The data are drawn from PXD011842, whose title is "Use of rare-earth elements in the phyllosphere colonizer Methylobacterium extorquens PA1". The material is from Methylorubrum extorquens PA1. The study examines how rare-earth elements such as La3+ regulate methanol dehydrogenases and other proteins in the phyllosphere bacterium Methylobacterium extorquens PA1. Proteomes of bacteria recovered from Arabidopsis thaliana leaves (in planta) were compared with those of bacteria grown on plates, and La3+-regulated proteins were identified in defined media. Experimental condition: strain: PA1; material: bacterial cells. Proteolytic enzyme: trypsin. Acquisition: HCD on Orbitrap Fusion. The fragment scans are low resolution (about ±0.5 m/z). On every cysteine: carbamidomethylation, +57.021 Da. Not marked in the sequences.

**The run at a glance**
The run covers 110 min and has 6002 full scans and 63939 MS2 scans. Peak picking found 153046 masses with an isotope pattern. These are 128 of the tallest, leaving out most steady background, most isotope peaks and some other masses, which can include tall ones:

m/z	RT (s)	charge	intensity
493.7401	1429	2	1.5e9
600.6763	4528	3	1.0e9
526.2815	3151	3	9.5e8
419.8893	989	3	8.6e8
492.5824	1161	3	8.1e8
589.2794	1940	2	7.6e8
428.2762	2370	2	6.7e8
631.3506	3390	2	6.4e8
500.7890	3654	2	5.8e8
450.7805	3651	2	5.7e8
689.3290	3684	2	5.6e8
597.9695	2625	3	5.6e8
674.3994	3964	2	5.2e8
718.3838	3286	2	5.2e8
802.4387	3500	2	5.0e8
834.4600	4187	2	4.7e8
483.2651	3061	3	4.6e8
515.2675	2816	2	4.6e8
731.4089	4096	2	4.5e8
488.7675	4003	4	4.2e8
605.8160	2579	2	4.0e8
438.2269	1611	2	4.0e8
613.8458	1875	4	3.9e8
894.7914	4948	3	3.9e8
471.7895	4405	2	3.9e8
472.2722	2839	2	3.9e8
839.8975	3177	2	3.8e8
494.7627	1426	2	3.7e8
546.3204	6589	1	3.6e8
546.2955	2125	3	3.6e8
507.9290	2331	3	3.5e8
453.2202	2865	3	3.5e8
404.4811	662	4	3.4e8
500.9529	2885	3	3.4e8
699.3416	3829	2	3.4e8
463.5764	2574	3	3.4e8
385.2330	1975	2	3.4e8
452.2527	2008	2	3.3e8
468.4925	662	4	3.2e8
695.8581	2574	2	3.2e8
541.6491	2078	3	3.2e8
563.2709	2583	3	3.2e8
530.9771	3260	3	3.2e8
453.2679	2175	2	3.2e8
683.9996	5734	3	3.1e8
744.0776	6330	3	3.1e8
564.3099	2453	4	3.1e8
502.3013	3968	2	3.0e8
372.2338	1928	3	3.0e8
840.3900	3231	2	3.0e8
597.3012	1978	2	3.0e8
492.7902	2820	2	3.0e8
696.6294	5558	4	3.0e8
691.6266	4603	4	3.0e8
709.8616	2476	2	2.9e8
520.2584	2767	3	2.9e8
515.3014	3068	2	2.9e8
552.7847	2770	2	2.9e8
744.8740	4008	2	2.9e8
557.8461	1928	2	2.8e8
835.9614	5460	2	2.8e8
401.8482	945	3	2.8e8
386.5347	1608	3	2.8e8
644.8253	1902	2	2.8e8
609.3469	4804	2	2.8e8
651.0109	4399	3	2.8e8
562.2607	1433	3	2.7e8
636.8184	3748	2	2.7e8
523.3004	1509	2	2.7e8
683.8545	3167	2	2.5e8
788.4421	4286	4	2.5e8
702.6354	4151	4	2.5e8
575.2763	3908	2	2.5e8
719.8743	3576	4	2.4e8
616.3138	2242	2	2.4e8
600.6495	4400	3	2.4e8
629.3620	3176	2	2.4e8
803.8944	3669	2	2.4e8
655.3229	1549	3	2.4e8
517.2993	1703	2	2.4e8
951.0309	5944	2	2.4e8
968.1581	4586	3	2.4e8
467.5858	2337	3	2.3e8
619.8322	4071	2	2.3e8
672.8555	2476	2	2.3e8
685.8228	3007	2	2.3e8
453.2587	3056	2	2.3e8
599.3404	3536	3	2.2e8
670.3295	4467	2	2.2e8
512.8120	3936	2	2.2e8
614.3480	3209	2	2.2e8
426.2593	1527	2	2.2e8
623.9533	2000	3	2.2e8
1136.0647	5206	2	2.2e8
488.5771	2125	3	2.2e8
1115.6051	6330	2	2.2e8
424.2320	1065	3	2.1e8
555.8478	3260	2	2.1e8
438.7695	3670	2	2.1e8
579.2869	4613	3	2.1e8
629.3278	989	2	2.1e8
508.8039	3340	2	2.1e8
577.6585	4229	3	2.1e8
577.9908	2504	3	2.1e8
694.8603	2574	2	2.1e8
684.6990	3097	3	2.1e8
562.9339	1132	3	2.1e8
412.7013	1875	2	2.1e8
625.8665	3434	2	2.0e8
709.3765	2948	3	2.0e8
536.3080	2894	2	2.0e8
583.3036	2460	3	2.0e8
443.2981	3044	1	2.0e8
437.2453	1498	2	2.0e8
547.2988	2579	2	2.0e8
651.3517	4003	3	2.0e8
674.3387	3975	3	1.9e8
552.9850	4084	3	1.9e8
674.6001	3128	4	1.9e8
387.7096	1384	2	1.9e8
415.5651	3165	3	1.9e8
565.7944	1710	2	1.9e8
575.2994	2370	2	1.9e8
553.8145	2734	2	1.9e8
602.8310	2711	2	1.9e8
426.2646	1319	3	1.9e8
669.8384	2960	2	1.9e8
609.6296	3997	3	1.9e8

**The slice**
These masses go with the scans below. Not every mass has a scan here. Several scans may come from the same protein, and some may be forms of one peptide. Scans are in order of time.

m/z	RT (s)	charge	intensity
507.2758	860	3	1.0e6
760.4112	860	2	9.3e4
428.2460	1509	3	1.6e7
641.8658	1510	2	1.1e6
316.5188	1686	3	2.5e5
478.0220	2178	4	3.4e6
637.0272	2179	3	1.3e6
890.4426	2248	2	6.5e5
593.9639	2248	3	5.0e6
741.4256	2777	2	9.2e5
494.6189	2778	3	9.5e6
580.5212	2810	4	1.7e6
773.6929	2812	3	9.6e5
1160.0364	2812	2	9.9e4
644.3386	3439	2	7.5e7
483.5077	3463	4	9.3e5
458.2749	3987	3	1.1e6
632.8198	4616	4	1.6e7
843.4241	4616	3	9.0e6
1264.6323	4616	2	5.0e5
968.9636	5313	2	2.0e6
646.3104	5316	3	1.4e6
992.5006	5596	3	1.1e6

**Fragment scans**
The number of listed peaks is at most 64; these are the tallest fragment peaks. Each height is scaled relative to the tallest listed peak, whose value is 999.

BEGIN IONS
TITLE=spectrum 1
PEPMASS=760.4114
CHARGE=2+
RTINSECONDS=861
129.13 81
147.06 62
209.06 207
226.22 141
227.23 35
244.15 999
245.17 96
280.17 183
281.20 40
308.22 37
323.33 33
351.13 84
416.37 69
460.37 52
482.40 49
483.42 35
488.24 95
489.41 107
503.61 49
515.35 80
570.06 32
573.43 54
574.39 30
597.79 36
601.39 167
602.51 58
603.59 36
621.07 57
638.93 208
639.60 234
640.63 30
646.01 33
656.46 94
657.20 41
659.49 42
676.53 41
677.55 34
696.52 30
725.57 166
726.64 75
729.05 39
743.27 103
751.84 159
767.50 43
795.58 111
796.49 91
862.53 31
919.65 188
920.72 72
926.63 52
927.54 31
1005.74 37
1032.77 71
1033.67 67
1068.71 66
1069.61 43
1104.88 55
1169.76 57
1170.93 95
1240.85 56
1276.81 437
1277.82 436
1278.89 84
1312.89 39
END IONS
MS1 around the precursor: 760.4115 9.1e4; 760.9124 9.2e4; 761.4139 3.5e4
Best candidate: AHAAHIGHPIVGDPK
Match probability: 99%
Lower-ranked matches: none
Explained peaks: 147.06 [y1 +K]; 244.15 [y2 +P]; 416.37 [y4 +GD]; 515.35 [y5 +V]; 725.57 [y7 +PI]; 862.53 [y8 +H]; 919.65 [y9 +G]; 1032.77 [y10 +I]; 1169.76 [y11 +H]; 1240.85 [y12 +A]; 621.07 [y12++]; 656.46 [y13++ +A]; 209.06 [b2 +AH]; 280.17 [b3 +A]; 351.13 [b4 +A]; 488.24 [b5 +H]; 601.39 [b6 +I]; 795.58 [b8 +GH]; 1005.74 [b10 +PI]; 1276.81 [b13 +VGD]; 638.93 [b13++]; 129.13 [y1-H2O]; 226.22 [y2-H2O]; 323.33 [a4]; 573.43 [a6]; 767.50 [a8]; 602.51 [b6 M+1]; 726.64 [y7 M+1]; 920.72 [y9 M+1]; 1277.82 [b13 M+1]

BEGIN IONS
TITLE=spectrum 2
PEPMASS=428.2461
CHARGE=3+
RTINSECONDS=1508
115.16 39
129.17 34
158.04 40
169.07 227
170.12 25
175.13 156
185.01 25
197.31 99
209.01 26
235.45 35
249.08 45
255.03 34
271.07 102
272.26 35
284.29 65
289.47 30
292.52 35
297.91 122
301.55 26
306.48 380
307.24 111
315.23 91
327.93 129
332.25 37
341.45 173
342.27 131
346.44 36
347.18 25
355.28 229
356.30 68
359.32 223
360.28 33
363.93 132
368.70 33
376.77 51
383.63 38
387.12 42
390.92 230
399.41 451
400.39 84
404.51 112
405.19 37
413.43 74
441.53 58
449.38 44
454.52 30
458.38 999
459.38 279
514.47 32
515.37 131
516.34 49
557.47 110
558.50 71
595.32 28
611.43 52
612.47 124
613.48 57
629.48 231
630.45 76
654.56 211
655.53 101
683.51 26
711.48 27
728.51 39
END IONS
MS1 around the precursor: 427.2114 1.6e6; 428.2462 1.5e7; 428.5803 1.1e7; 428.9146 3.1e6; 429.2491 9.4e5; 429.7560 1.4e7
Best candidate: DRDKNPVVALR
Match probability: 99%
Lower-ranked matches: none
Explained peaks: 175.13 [y1 +R]; 359.32 [y3 +AL]; 458.38 [y4 +V]; 557.47 [y5 +V]; 654.56 [y6 +P]; 327.93 [y6++]; 515.37 [b4]; 629.48 [b5 +N]; 315.23 [b5++]; 363.93 [b6++ +P]; 413.43 [b7++ +V]; 306.48 [b5-H2O++]; 404.51 [b7-H2O++]; 360.28 [y3 M+1]; 459.38 [y4 M+1]; 516.34 [b4 M+1]; 630.45 [b5 M+1]; 655.53 [y6 M+1]

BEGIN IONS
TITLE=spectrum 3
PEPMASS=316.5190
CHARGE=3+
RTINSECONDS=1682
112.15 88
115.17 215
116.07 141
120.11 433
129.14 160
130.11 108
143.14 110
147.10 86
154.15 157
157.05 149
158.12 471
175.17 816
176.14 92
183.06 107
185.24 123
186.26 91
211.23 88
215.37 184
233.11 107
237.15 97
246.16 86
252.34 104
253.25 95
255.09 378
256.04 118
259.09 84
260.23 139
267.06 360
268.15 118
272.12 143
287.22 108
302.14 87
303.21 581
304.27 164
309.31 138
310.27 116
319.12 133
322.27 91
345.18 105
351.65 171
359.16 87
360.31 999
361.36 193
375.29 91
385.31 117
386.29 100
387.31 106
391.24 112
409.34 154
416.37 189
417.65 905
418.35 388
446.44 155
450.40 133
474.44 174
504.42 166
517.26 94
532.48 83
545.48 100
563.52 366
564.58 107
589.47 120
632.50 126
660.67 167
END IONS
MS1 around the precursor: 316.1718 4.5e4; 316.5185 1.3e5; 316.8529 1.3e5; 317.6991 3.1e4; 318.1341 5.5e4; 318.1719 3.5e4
Best candidate: IDRFLGAR
Match probability: 99%
Lower-ranked matches: none
Explained peaks: 175.17 [y1 +R]; 246.16 [y2 +A]; 303.21 [y3 +G]; 416.37 [y4 +L]; 563.52 [y5 +F]; 360.31 [y6++ +R]; 417.65 [y7++ +D]; 385.31 [b3 +IDR]; 532.48 [b4 +F]; 267.06 [b4++]; 387.31 [b7++ +LGA]; 120.11 [immonium F]; 564.58 [y5 M+1]

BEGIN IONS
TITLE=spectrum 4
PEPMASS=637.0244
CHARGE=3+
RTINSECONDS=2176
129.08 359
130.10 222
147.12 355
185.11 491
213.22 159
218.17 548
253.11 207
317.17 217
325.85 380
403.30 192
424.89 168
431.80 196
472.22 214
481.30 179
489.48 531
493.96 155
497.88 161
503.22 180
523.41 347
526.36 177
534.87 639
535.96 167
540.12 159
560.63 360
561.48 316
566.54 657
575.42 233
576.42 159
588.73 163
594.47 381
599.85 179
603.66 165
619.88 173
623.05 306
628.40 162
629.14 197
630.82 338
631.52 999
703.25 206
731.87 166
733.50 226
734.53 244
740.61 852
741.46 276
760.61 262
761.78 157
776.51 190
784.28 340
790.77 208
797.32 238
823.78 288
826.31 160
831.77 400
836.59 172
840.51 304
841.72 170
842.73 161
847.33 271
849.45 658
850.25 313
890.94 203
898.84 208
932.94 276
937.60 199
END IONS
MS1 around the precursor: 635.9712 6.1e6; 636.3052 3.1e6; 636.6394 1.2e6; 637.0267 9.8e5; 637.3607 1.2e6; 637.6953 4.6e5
Best candidate: LVHRLDKDTAGCLIVAK
Match probability: 90%
Lower-ranked matches: none
Explained peaks: 147.12 [y1 +K]; 218.17 [y2 +A]; 317.17 [y3 +V]; 760.61 [y7]; 831.77 [y8 +A]; 849.45 [y15++]; 898.84 [y16++ +V]; 213.22 [b2 +LV]; 734.53 [b6]; 489.48 [b8++ +KD]; 540.12 [b9++ +T]; 575.42 [b10++ +A]; 403.30 [b11+++ +G]; 740.61 [b13++ +CL]; 797.32 [b14++ +I]; 185.11 [a2]; 566.54 [y15+++ or b10-H2O++]; 588.73 [y11++ or b16+++]; 631.52 [parent-H2O+++]; 761.78 [y7 M+1]

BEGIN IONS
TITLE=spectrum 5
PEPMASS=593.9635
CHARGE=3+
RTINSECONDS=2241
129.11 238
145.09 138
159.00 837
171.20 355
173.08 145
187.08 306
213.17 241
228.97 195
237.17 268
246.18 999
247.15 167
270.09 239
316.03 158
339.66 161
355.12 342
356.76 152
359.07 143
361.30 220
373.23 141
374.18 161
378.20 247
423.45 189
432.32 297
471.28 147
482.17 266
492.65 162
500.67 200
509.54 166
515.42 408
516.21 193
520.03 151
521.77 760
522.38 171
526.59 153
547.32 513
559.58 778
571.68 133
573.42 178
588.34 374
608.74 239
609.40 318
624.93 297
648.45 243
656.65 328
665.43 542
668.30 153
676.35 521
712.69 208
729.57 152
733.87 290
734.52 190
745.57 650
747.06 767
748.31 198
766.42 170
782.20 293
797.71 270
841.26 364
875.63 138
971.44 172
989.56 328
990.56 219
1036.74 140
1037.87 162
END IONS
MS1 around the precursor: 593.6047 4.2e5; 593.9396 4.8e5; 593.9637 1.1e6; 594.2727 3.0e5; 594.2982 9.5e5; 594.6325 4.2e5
Best candidate: VSTYLVKDEPTDADAR
Match probability: 99%
Lower-ranked matches: none
Explained peaks: 246.18 [y2 +AR]; 361.30 [y3 +D]; 432.32 [y4 +A]; 547.32 [y5 +D]; 648.45 [y6 +T]; 745.57 [y7 +P]; 989.56 [y9 +DE]; 559.58 [y10++ +K]; 665.43 [y12++ +LV]; 747.06 [y13++ +Y]; 797.71 [y14++ +T]; 841.26 [y15++ +S]; 187.08 [b2 +VS]; 509.54 [b9-H2O++]; 159.00 [a2]; 373.23 [y7++ or y10+++]; 588.34 [parent-H2O+++]; 990.56 [y9 M+1]

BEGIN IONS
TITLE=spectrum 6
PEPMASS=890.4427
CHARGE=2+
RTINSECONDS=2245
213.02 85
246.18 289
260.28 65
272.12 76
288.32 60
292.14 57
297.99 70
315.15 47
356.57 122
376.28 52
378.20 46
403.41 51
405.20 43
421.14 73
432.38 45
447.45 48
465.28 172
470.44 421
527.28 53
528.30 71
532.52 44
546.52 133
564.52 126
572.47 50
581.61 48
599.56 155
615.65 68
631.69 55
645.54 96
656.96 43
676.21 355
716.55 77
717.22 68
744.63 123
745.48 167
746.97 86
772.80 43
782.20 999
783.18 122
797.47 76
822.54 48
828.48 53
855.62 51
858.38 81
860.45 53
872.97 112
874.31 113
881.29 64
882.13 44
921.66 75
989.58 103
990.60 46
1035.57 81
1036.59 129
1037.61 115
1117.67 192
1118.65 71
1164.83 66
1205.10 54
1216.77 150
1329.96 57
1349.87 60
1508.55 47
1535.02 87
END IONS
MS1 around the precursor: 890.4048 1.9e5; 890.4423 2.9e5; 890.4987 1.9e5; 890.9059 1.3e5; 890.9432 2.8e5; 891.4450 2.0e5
Same neutral mass as scan 5, at another charge and at about the same time. The peaks in common include that scan's y2, y4, y7, y9, y13++ and y14++.
Best candidate: VSTYLVKDEPTDADAR
Match probability: 99%
Lower-ranked matches: none
Explained peaks: 246.18 [y2 +AR]; 432.38 [y4 +AD]; 745.48 [y7 +PTD]; 874.31 [y8 +E]; 989.58 [y9 +D]; 1117.67 [y10 +K]; 1216.77 [y11 +V]; 1329.96 [y12 +L]; 746.97 [y13++ +Y]; 797.47 [y14++ +T]; 288.32 [b3 +VST]; 564.52 [b5 +YL]; 1035.57 [b9]; 1535.02 [b14]; 546.52 [b5-H2O]; 645.54 [b6-H2O]; 260.28 [a3]; 990.60 [y9 M+1]; 1118.65 [y10 M+1]

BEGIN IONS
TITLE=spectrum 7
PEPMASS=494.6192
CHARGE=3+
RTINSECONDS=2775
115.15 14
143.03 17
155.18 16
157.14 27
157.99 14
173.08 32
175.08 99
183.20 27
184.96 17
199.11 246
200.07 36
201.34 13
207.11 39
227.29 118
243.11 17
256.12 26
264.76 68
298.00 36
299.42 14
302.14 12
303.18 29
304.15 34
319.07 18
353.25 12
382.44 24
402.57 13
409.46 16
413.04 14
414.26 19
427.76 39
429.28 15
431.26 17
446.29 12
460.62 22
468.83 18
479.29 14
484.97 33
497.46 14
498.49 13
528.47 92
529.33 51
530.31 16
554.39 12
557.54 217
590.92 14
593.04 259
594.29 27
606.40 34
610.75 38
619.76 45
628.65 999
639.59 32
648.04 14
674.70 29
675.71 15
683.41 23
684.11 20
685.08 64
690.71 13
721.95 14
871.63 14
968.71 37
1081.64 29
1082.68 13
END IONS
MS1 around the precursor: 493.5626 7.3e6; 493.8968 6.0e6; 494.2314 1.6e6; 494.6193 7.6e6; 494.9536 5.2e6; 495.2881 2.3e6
Best candidate: LLAAGAPLTVERDR
Match probability: 99%
Lower-ranked matches: none
Explained peaks: 175.08 [y1 +R]; 528.47 [y9++]; 557.54 [y10++ +G]; 593.04 [y11++ +A]; 628.65 [y12++ +A]; 685.08 [y13++ +L]; 227.29 [b2 +LL]; 157.14 [y1-H2O]; 199.11 [a2]

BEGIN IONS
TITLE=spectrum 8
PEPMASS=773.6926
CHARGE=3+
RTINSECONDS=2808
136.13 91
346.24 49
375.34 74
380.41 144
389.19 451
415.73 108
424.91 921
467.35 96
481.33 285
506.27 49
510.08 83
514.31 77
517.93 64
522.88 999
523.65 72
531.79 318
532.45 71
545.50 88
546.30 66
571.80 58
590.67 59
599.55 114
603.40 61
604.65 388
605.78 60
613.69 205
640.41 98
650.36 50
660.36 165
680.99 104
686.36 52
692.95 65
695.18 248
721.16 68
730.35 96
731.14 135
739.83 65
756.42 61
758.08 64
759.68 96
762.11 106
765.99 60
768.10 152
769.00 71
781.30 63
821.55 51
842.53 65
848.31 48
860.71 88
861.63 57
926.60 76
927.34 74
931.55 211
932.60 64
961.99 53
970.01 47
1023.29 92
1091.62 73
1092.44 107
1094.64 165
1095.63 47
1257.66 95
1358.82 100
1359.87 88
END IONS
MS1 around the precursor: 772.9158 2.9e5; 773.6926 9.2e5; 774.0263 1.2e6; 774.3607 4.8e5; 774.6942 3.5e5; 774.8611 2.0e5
Best candidate: HGDDGASHALTYYATVDQAAQK
Match probability: 99%
Lower-ranked matches: none
Explained peaks: 346.24 [y3 +AQK]; 545.50 [y5 +QA]; 660.36 [y6 +D]; 759.68 [y7 +V]; 860.71 [y8 +T]; 931.55 [y9 +A]; 1094.64 [y10 +Y]; 1257.66 [y11 +Y]; 1358.82 [y12 +T]; 1091.62 [y21++]; 640.41 [b7]; 389.19 [b8++ +H]; 848.31 [b9 +A]; 424.91 [b9++]; 481.33 [b10++ +L]; 531.79 [b11++ +T]; 695.18 [b13++ +YY]; 730.35 [b14++ +A]; 1023.29 [b20++]; 842.53 [y8-H2O]; 522.88 [b11-H2O++]; 604.65 [b12-H2O++]; 821.55 [b16-H2O++]; 380.41 [y7++ or b8-H2O++]; 613.69 [b12++ or y17+++]; 768.10 [parent-H2O+++]; 136.13 [immonium Y]; 861.63 [y8 M+1]; 932.60 [y9 M+1]; 1095.63 [y10 M+1]; 1359.87 [y12 M+1]

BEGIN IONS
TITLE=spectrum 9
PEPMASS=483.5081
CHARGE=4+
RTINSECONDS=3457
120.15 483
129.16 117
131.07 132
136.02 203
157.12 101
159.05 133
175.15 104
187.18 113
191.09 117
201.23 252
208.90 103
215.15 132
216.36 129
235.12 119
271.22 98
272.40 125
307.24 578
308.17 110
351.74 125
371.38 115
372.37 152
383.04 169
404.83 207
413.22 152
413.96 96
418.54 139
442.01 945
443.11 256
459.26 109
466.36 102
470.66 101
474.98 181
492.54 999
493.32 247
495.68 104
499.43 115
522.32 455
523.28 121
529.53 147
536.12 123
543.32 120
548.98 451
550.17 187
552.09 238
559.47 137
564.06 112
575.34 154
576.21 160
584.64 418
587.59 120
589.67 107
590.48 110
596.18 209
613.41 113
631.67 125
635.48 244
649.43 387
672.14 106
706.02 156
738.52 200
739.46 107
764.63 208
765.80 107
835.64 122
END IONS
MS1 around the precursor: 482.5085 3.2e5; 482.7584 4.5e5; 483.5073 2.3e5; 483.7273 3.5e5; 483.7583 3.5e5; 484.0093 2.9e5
Best candidate: HVDGLLEALTGPDGQRPR
Match probability: 99%
Lower-ranked matches: none
Explained peaks: 175.15 [y1 +R]; 272.40 [y2 +P]; 613.41 [y5 +GQR]; 307.24 [y5++]; 442.01 [y8++ +GPD]; 492.54 [y9++ +T]; 548.98 [y10++ +L]; 584.64 [y11++ +A]; 522.32 [b5]; 635.48 [b6 +L]; 764.63 [b7 +E]; 383.04 [b7++]; 835.64 [b8 +A]; 418.54 [b8++]; 474.98 [b9++ +L]; 523.28 [b5 M+1]; 765.80 [b7 M+1]

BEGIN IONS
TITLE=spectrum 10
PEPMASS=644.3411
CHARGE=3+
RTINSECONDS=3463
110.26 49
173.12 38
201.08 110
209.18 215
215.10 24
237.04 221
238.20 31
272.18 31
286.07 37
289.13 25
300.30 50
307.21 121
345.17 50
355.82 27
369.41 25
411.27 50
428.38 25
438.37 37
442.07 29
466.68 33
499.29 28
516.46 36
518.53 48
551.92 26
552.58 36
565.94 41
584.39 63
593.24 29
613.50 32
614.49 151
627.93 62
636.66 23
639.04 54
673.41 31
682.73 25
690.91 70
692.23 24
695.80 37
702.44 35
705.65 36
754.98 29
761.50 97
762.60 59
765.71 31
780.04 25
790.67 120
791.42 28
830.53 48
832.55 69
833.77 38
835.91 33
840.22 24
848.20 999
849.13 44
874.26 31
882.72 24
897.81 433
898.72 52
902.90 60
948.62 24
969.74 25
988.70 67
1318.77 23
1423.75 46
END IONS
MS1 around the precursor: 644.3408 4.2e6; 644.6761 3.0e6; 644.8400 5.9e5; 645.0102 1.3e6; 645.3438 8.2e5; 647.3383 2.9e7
The same neutral mass as scan 9, in a different charge state and at about the same time. The peaks in common include that scan's y2, y5, y5++ and y11++.
Best candidate: HVDGLLEALTGPDGQRPR
Match probability: 99%
Lower-ranked matches: none
Explained peaks: 272.18 [y2 +PR]; 428.38 [y3 +R]; 613.50 [y5 +GQ]; 307.21 [y5++]; 584.39 [y11++]; 705.65 [y13++ +LE]; 761.50 [y14++ +L]; 790.67 [y15++ +G]; 848.20 [y16++ +D]; 897.81 [y17++ +V]; 237.04 [b2 +HV]; 948.62 [b9]; 1318.77 [b13]; 830.53 [b16++ +GQR]; 411.27 [y3-NH3]; 209.18 [a2]

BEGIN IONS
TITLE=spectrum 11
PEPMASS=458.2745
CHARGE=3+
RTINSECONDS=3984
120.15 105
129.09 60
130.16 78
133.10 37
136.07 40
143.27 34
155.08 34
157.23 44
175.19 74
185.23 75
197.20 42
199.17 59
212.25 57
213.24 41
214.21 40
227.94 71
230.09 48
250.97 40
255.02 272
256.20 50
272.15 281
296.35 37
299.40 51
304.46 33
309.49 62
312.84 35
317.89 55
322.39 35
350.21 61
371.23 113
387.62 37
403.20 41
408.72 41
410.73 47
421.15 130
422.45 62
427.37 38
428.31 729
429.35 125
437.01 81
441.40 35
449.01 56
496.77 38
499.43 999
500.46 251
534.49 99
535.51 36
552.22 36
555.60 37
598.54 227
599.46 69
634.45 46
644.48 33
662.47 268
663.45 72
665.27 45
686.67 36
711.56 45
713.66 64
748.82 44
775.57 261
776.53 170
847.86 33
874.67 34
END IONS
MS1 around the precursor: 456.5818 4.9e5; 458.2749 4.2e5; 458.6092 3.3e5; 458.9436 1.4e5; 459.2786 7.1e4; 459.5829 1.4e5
Best candidate: KIYWALVAGVPR
Match probability: 99%
Lower-ranked matches: none
Explained peaks: 175.19 [y1 +R]; 272.15 [y2 +P]; 371.23 [y3 +V]; 428.31 [y4 +G]; 499.43 [y5 +A]; 598.54 [y6 +V]; 711.56 [y7 +L]; 662.47 [b5]; 775.57 [b6 +L]; 874.67 [b7 +V]; 157.23 [y1-H2O]; 644.48 [b5-H2O]; 136.07 [immonium Y]; 429.35 [y4 M+1]; 500.46 [y5 M+1]; 599.46 [y6 M+1]; 663.45 [b5 M+1]; 776.53 [b6 M+1]

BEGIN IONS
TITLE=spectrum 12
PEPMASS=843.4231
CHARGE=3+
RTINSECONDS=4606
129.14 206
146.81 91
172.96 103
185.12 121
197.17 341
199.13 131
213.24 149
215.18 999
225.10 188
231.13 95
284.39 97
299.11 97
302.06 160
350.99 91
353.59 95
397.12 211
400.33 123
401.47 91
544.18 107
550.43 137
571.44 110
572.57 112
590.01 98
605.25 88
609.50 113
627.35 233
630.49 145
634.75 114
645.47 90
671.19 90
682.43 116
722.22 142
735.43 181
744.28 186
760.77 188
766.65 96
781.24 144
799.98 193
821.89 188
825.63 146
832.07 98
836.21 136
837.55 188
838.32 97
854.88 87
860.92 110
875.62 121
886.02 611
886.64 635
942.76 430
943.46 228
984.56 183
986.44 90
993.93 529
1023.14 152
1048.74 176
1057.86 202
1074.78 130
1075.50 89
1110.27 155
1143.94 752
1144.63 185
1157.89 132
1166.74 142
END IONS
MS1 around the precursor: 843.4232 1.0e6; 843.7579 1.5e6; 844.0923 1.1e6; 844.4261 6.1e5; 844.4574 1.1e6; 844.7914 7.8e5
Best candidate: EIGDETITAEDLKEQLIHSMQK
Match probability: 90%
Lower-ranked matches: none
Explained peaks: 630.49 [y5]; 984.56 [y8 +QLI]; 735.43 [y12++]; 799.98 [y13++ +E]; 886.02 [y15++ +TA]; 942.76 [y16++ +I]; 1057.86 [y18++ +ET]; 1143.94 [y20++ +GD]; 544.18 [b5]; 645.47 [b6 +T]; 129.14 [y1-H2O]; 225.10 [b2-H2O]; 397.12 [b4-H2O]; 627.35 [b6-H2O]; 215.18 [a2]

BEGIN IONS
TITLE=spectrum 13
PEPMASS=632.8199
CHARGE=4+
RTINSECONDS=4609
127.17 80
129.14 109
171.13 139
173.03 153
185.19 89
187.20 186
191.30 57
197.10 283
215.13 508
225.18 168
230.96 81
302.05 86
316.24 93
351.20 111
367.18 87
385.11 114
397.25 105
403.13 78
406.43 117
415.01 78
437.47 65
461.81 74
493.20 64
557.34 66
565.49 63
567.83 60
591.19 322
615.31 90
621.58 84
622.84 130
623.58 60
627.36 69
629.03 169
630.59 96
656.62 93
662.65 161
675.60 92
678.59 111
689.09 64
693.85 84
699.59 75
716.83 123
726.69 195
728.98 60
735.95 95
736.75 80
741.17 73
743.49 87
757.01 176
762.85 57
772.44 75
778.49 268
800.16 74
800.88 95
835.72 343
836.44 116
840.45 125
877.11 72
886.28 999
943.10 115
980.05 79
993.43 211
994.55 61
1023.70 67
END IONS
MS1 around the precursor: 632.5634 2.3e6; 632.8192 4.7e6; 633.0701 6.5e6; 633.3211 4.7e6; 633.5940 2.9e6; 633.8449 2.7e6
Best candidate: EIGDETITAEDLKEQLIHSMQK
Match probability: 99%
Lower-ranked matches: none
Explained peaks: 406.43 [y3 +MQK]; 493.20 [y4 +S]; 743.49 [y6 +IH]; 621.58 [y10++]; 800.16 [y13++ +EDL]; 835.72 [y14++ +A]; 886.28 [y15++ +T]; 591.19 [y15+++]; 993.43 [y17++ +TI]; 662.65 [y17+++]; 762.85 [y20+++ +GDE]; 415.01 [b4]; 129.14 [y1-H2O]; 877.11 [y15-H2O++]; 225.18 [b2-H2O]; 397.25 [b4-H2O]; 627.36 [b6-H2O]; 215.13 [a2]

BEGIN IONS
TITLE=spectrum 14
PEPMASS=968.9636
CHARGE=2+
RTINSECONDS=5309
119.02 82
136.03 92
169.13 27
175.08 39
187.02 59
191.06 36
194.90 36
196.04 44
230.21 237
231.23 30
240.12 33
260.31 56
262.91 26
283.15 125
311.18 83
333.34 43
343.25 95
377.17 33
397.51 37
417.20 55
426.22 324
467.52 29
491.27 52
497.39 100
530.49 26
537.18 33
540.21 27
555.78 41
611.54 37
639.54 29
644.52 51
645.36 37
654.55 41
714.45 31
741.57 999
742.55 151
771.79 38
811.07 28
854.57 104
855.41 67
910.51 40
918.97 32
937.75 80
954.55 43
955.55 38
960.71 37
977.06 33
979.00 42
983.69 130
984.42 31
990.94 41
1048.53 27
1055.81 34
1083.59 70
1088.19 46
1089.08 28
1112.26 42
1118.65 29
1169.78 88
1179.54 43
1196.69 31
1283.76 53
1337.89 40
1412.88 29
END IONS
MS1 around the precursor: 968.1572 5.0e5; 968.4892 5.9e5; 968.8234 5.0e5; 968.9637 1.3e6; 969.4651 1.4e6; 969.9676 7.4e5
Best candidate: YFDVENWELPGGIQNR
Match probability: 99%
Lower-ranked matches: none
Explained peaks: 530.49 [y4]; 644.52 [y6 +GG]; 741.57 [y7 +P]; 854.57 [y8 +L]; 983.69 [y9 +E]; 1169.78 [y10 +W]; 1283.76 [y11 +N]; 1412.88 [y12 +E]; 311.18 [b2 +YF]; 426.22 [b3 +D]; 654.55 [b5 +VE]; 954.55 [b7 +NW]; 1083.59 [b8 +E]; 1196.69 [b9 +L]; 283.15 [a2]; 497.39 [a4]; 742.55 [y7 M+1]; 855.41 [y8 M+1]

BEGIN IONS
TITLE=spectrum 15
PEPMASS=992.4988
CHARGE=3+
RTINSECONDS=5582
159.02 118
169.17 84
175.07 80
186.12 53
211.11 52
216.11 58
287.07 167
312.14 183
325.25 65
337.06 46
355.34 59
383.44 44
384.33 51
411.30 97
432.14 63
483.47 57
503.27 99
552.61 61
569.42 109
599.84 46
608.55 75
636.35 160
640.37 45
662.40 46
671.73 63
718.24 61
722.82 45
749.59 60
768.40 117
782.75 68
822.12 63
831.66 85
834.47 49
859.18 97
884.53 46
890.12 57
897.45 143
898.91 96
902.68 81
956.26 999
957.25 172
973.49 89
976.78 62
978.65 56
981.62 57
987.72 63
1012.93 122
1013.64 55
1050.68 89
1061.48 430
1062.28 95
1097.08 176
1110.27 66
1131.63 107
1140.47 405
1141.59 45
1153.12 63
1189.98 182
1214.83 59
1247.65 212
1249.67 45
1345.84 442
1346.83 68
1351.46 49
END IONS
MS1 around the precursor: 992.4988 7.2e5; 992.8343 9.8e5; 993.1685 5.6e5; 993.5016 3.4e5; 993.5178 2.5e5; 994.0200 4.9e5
Best candidate: TGQPVDVSAPLPPHMAQSWNLLGFDAAR
Match probability: 99%
Lower-ranked matches: none
Explained peaks: 175.07 [y1 +R]; 432.14 [y4 +DAA]; 636.35 [y6 +GF]; 1249.67 [y11]; 859.18 [y15++]; 956.26 [y17++ +PP]; 1012.93 [y18++ +L]; 1061.48 [y19++ +P]; 1140.47 [y21++ +SA]; 897.45 [y25+++]; 287.07 [b3 +TGQ]; 384.33 [b4 +P]; 1189.98 [y22++ or b23-H2O++]

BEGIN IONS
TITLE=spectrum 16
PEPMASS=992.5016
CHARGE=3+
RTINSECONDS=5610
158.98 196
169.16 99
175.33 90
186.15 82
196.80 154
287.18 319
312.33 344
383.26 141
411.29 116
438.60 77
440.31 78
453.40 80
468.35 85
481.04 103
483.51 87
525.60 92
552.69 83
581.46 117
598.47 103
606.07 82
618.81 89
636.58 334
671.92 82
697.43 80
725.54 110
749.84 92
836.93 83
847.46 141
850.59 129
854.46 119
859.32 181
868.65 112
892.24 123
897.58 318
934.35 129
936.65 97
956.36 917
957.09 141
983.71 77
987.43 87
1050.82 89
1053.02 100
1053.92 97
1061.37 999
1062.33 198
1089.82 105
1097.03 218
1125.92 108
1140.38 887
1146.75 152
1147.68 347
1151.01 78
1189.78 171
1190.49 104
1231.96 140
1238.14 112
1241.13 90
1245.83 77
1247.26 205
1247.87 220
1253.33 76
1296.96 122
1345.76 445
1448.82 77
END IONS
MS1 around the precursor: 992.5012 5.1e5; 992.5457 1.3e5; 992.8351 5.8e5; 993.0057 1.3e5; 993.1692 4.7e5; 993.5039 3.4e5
Same precursor as scan 15 and at about the same time. The peaks in common include scan 15's b3, y1, y6, y17++, y19++, y21++ and y25+++.
Best candidate: TGQPVDVSAPLPPHMAQSWNLLGFDAAR
Match probability: 99%
Lower-ranked matches: none
Explained peaks: 175.33 [y1 +R]; 636.58 [y6]; 1448.82 [y13]; 956.36 [y17++]; 1061.37 [y19++ +PL]; 1097.03 [y20++ +A]; 1140.38 [y21++ +S]; 1189.78 [y22++ +V]; 1247.26 [y23++ +D]; 1296.96 [y24++ +V]; 897.58 [y25+++ +P]; 287.18 [b3 +TGQ]; 598.47 [b6 +PVD]; 697.43 [b7 +V]

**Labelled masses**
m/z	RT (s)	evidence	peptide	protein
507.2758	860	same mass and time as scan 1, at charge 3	AHAAHIGHPIVGDPK	Ribosomal large subunit pseudouridine synthase D (A0AAX3WHK5)
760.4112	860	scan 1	AHAAHIGHPIVGDPK	Ribosomal large subunit pseudouridine synthase D (A0AAX3WHK5)
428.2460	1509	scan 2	DRDKNPVVALR	rpoZ
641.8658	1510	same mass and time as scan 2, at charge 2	DRDKNPVVALR	rpoZ
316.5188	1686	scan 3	IDRFLGAR	Ribosomal large subunit pseudouridine synthase D (A0AAX3WHK5)
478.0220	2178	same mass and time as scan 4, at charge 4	LVHRLDKDTAGCLIVAK	Ribosomal large subunit pseudouridine synthase D (A0AAX3WHK5)
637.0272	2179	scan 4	LVHRLDKDTAGCLIVAK	Ribosomal large subunit pseudouridine synthase D (A0AAX3WHK5)
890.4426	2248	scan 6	VSTYLVKDEPTDADAR	Ribosomal large subunit pseudouridine synthase D (A0AAX3WHK5)
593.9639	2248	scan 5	VSTYLVKDEPTDADAR	Ribosomal large subunit pseudouridine synthase D (A0AAX3WHK5)
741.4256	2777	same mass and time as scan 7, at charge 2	LLAAGAPLTVERDR	rpoZ
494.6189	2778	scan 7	LLAAGAPLTVERDR	rpoZ
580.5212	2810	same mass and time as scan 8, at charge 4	HGDDGASHALTYYATVDQAAQK	Ribosomal large subunit pseudouridine synthase D (A0AAX3WHK5)
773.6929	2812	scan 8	HGDDGASHALTYYATVDQAAQK	Ribosomal large subunit pseudouridine synthase D (A0AAX3WHK5)
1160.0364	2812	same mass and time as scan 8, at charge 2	HGDDGASHALTYYATVDQAAQK	Ribosomal large subunit pseudouridine synthase D (A0AAX3WHK5)
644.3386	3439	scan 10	HVDGLLEALTGPDGQRPR	Ribosomal large subunit pseudouridine synthase D (A0AAX3WHK5)
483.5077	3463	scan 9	HVDGLLEALTGPDGQRPR	Ribosomal large subunit pseudouridine synthase D (A0AAX3WHK5)
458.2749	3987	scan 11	KIYWALVAGVPR	Ribosomal large subunit pseudouridine synthase D (A0AAX3WHK5)
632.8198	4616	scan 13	EIGDETITAEDLKEQLIHSMQK	rpoZ
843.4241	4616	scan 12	EIGDETITAEDLKEQLIHSMQK	rpoZ
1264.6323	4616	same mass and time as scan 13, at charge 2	EIGDETITAEDLKEQLIHSMQK	rpoZ
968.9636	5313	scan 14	YFDVENWELPGGIQNR	Ribosomal large subunit pseudouridine synthase D (A0AAX3WHK5)
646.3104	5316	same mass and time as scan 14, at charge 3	YFDVENWELPGGIQNR	Ribosomal large subunit pseudouridine synthase D (A0AAX3WHK5)
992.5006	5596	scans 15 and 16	TGQPVDVSAPLPPHMAQSWNLLGFDAAR	Ribosomal large subunit pseudouridine synthase D (A0AAX3WHK5)

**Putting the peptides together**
- Scans 1, 3, 4, 5, 6, 8, 9, 10, 11, 14, 15 and 16: 9 peptides of Ribosomal large subunit pseudouridine synthase D (KEC54_01135, A0AAX3WHK5, Methylorubrum extorquens). These scans cover residues 154-161, 256-290, 309-320, 326-341, 347-368, 386-416 and 431-458 of its 468 residues.
- Scans 2, 7, 12 and 13: 3 peptides of DNA-directed RNA polymerase subunit omega (rpoZ, A9VYZ2, Methylorubrum extorquens). These scans cover residues 29-73 of its 136 residues.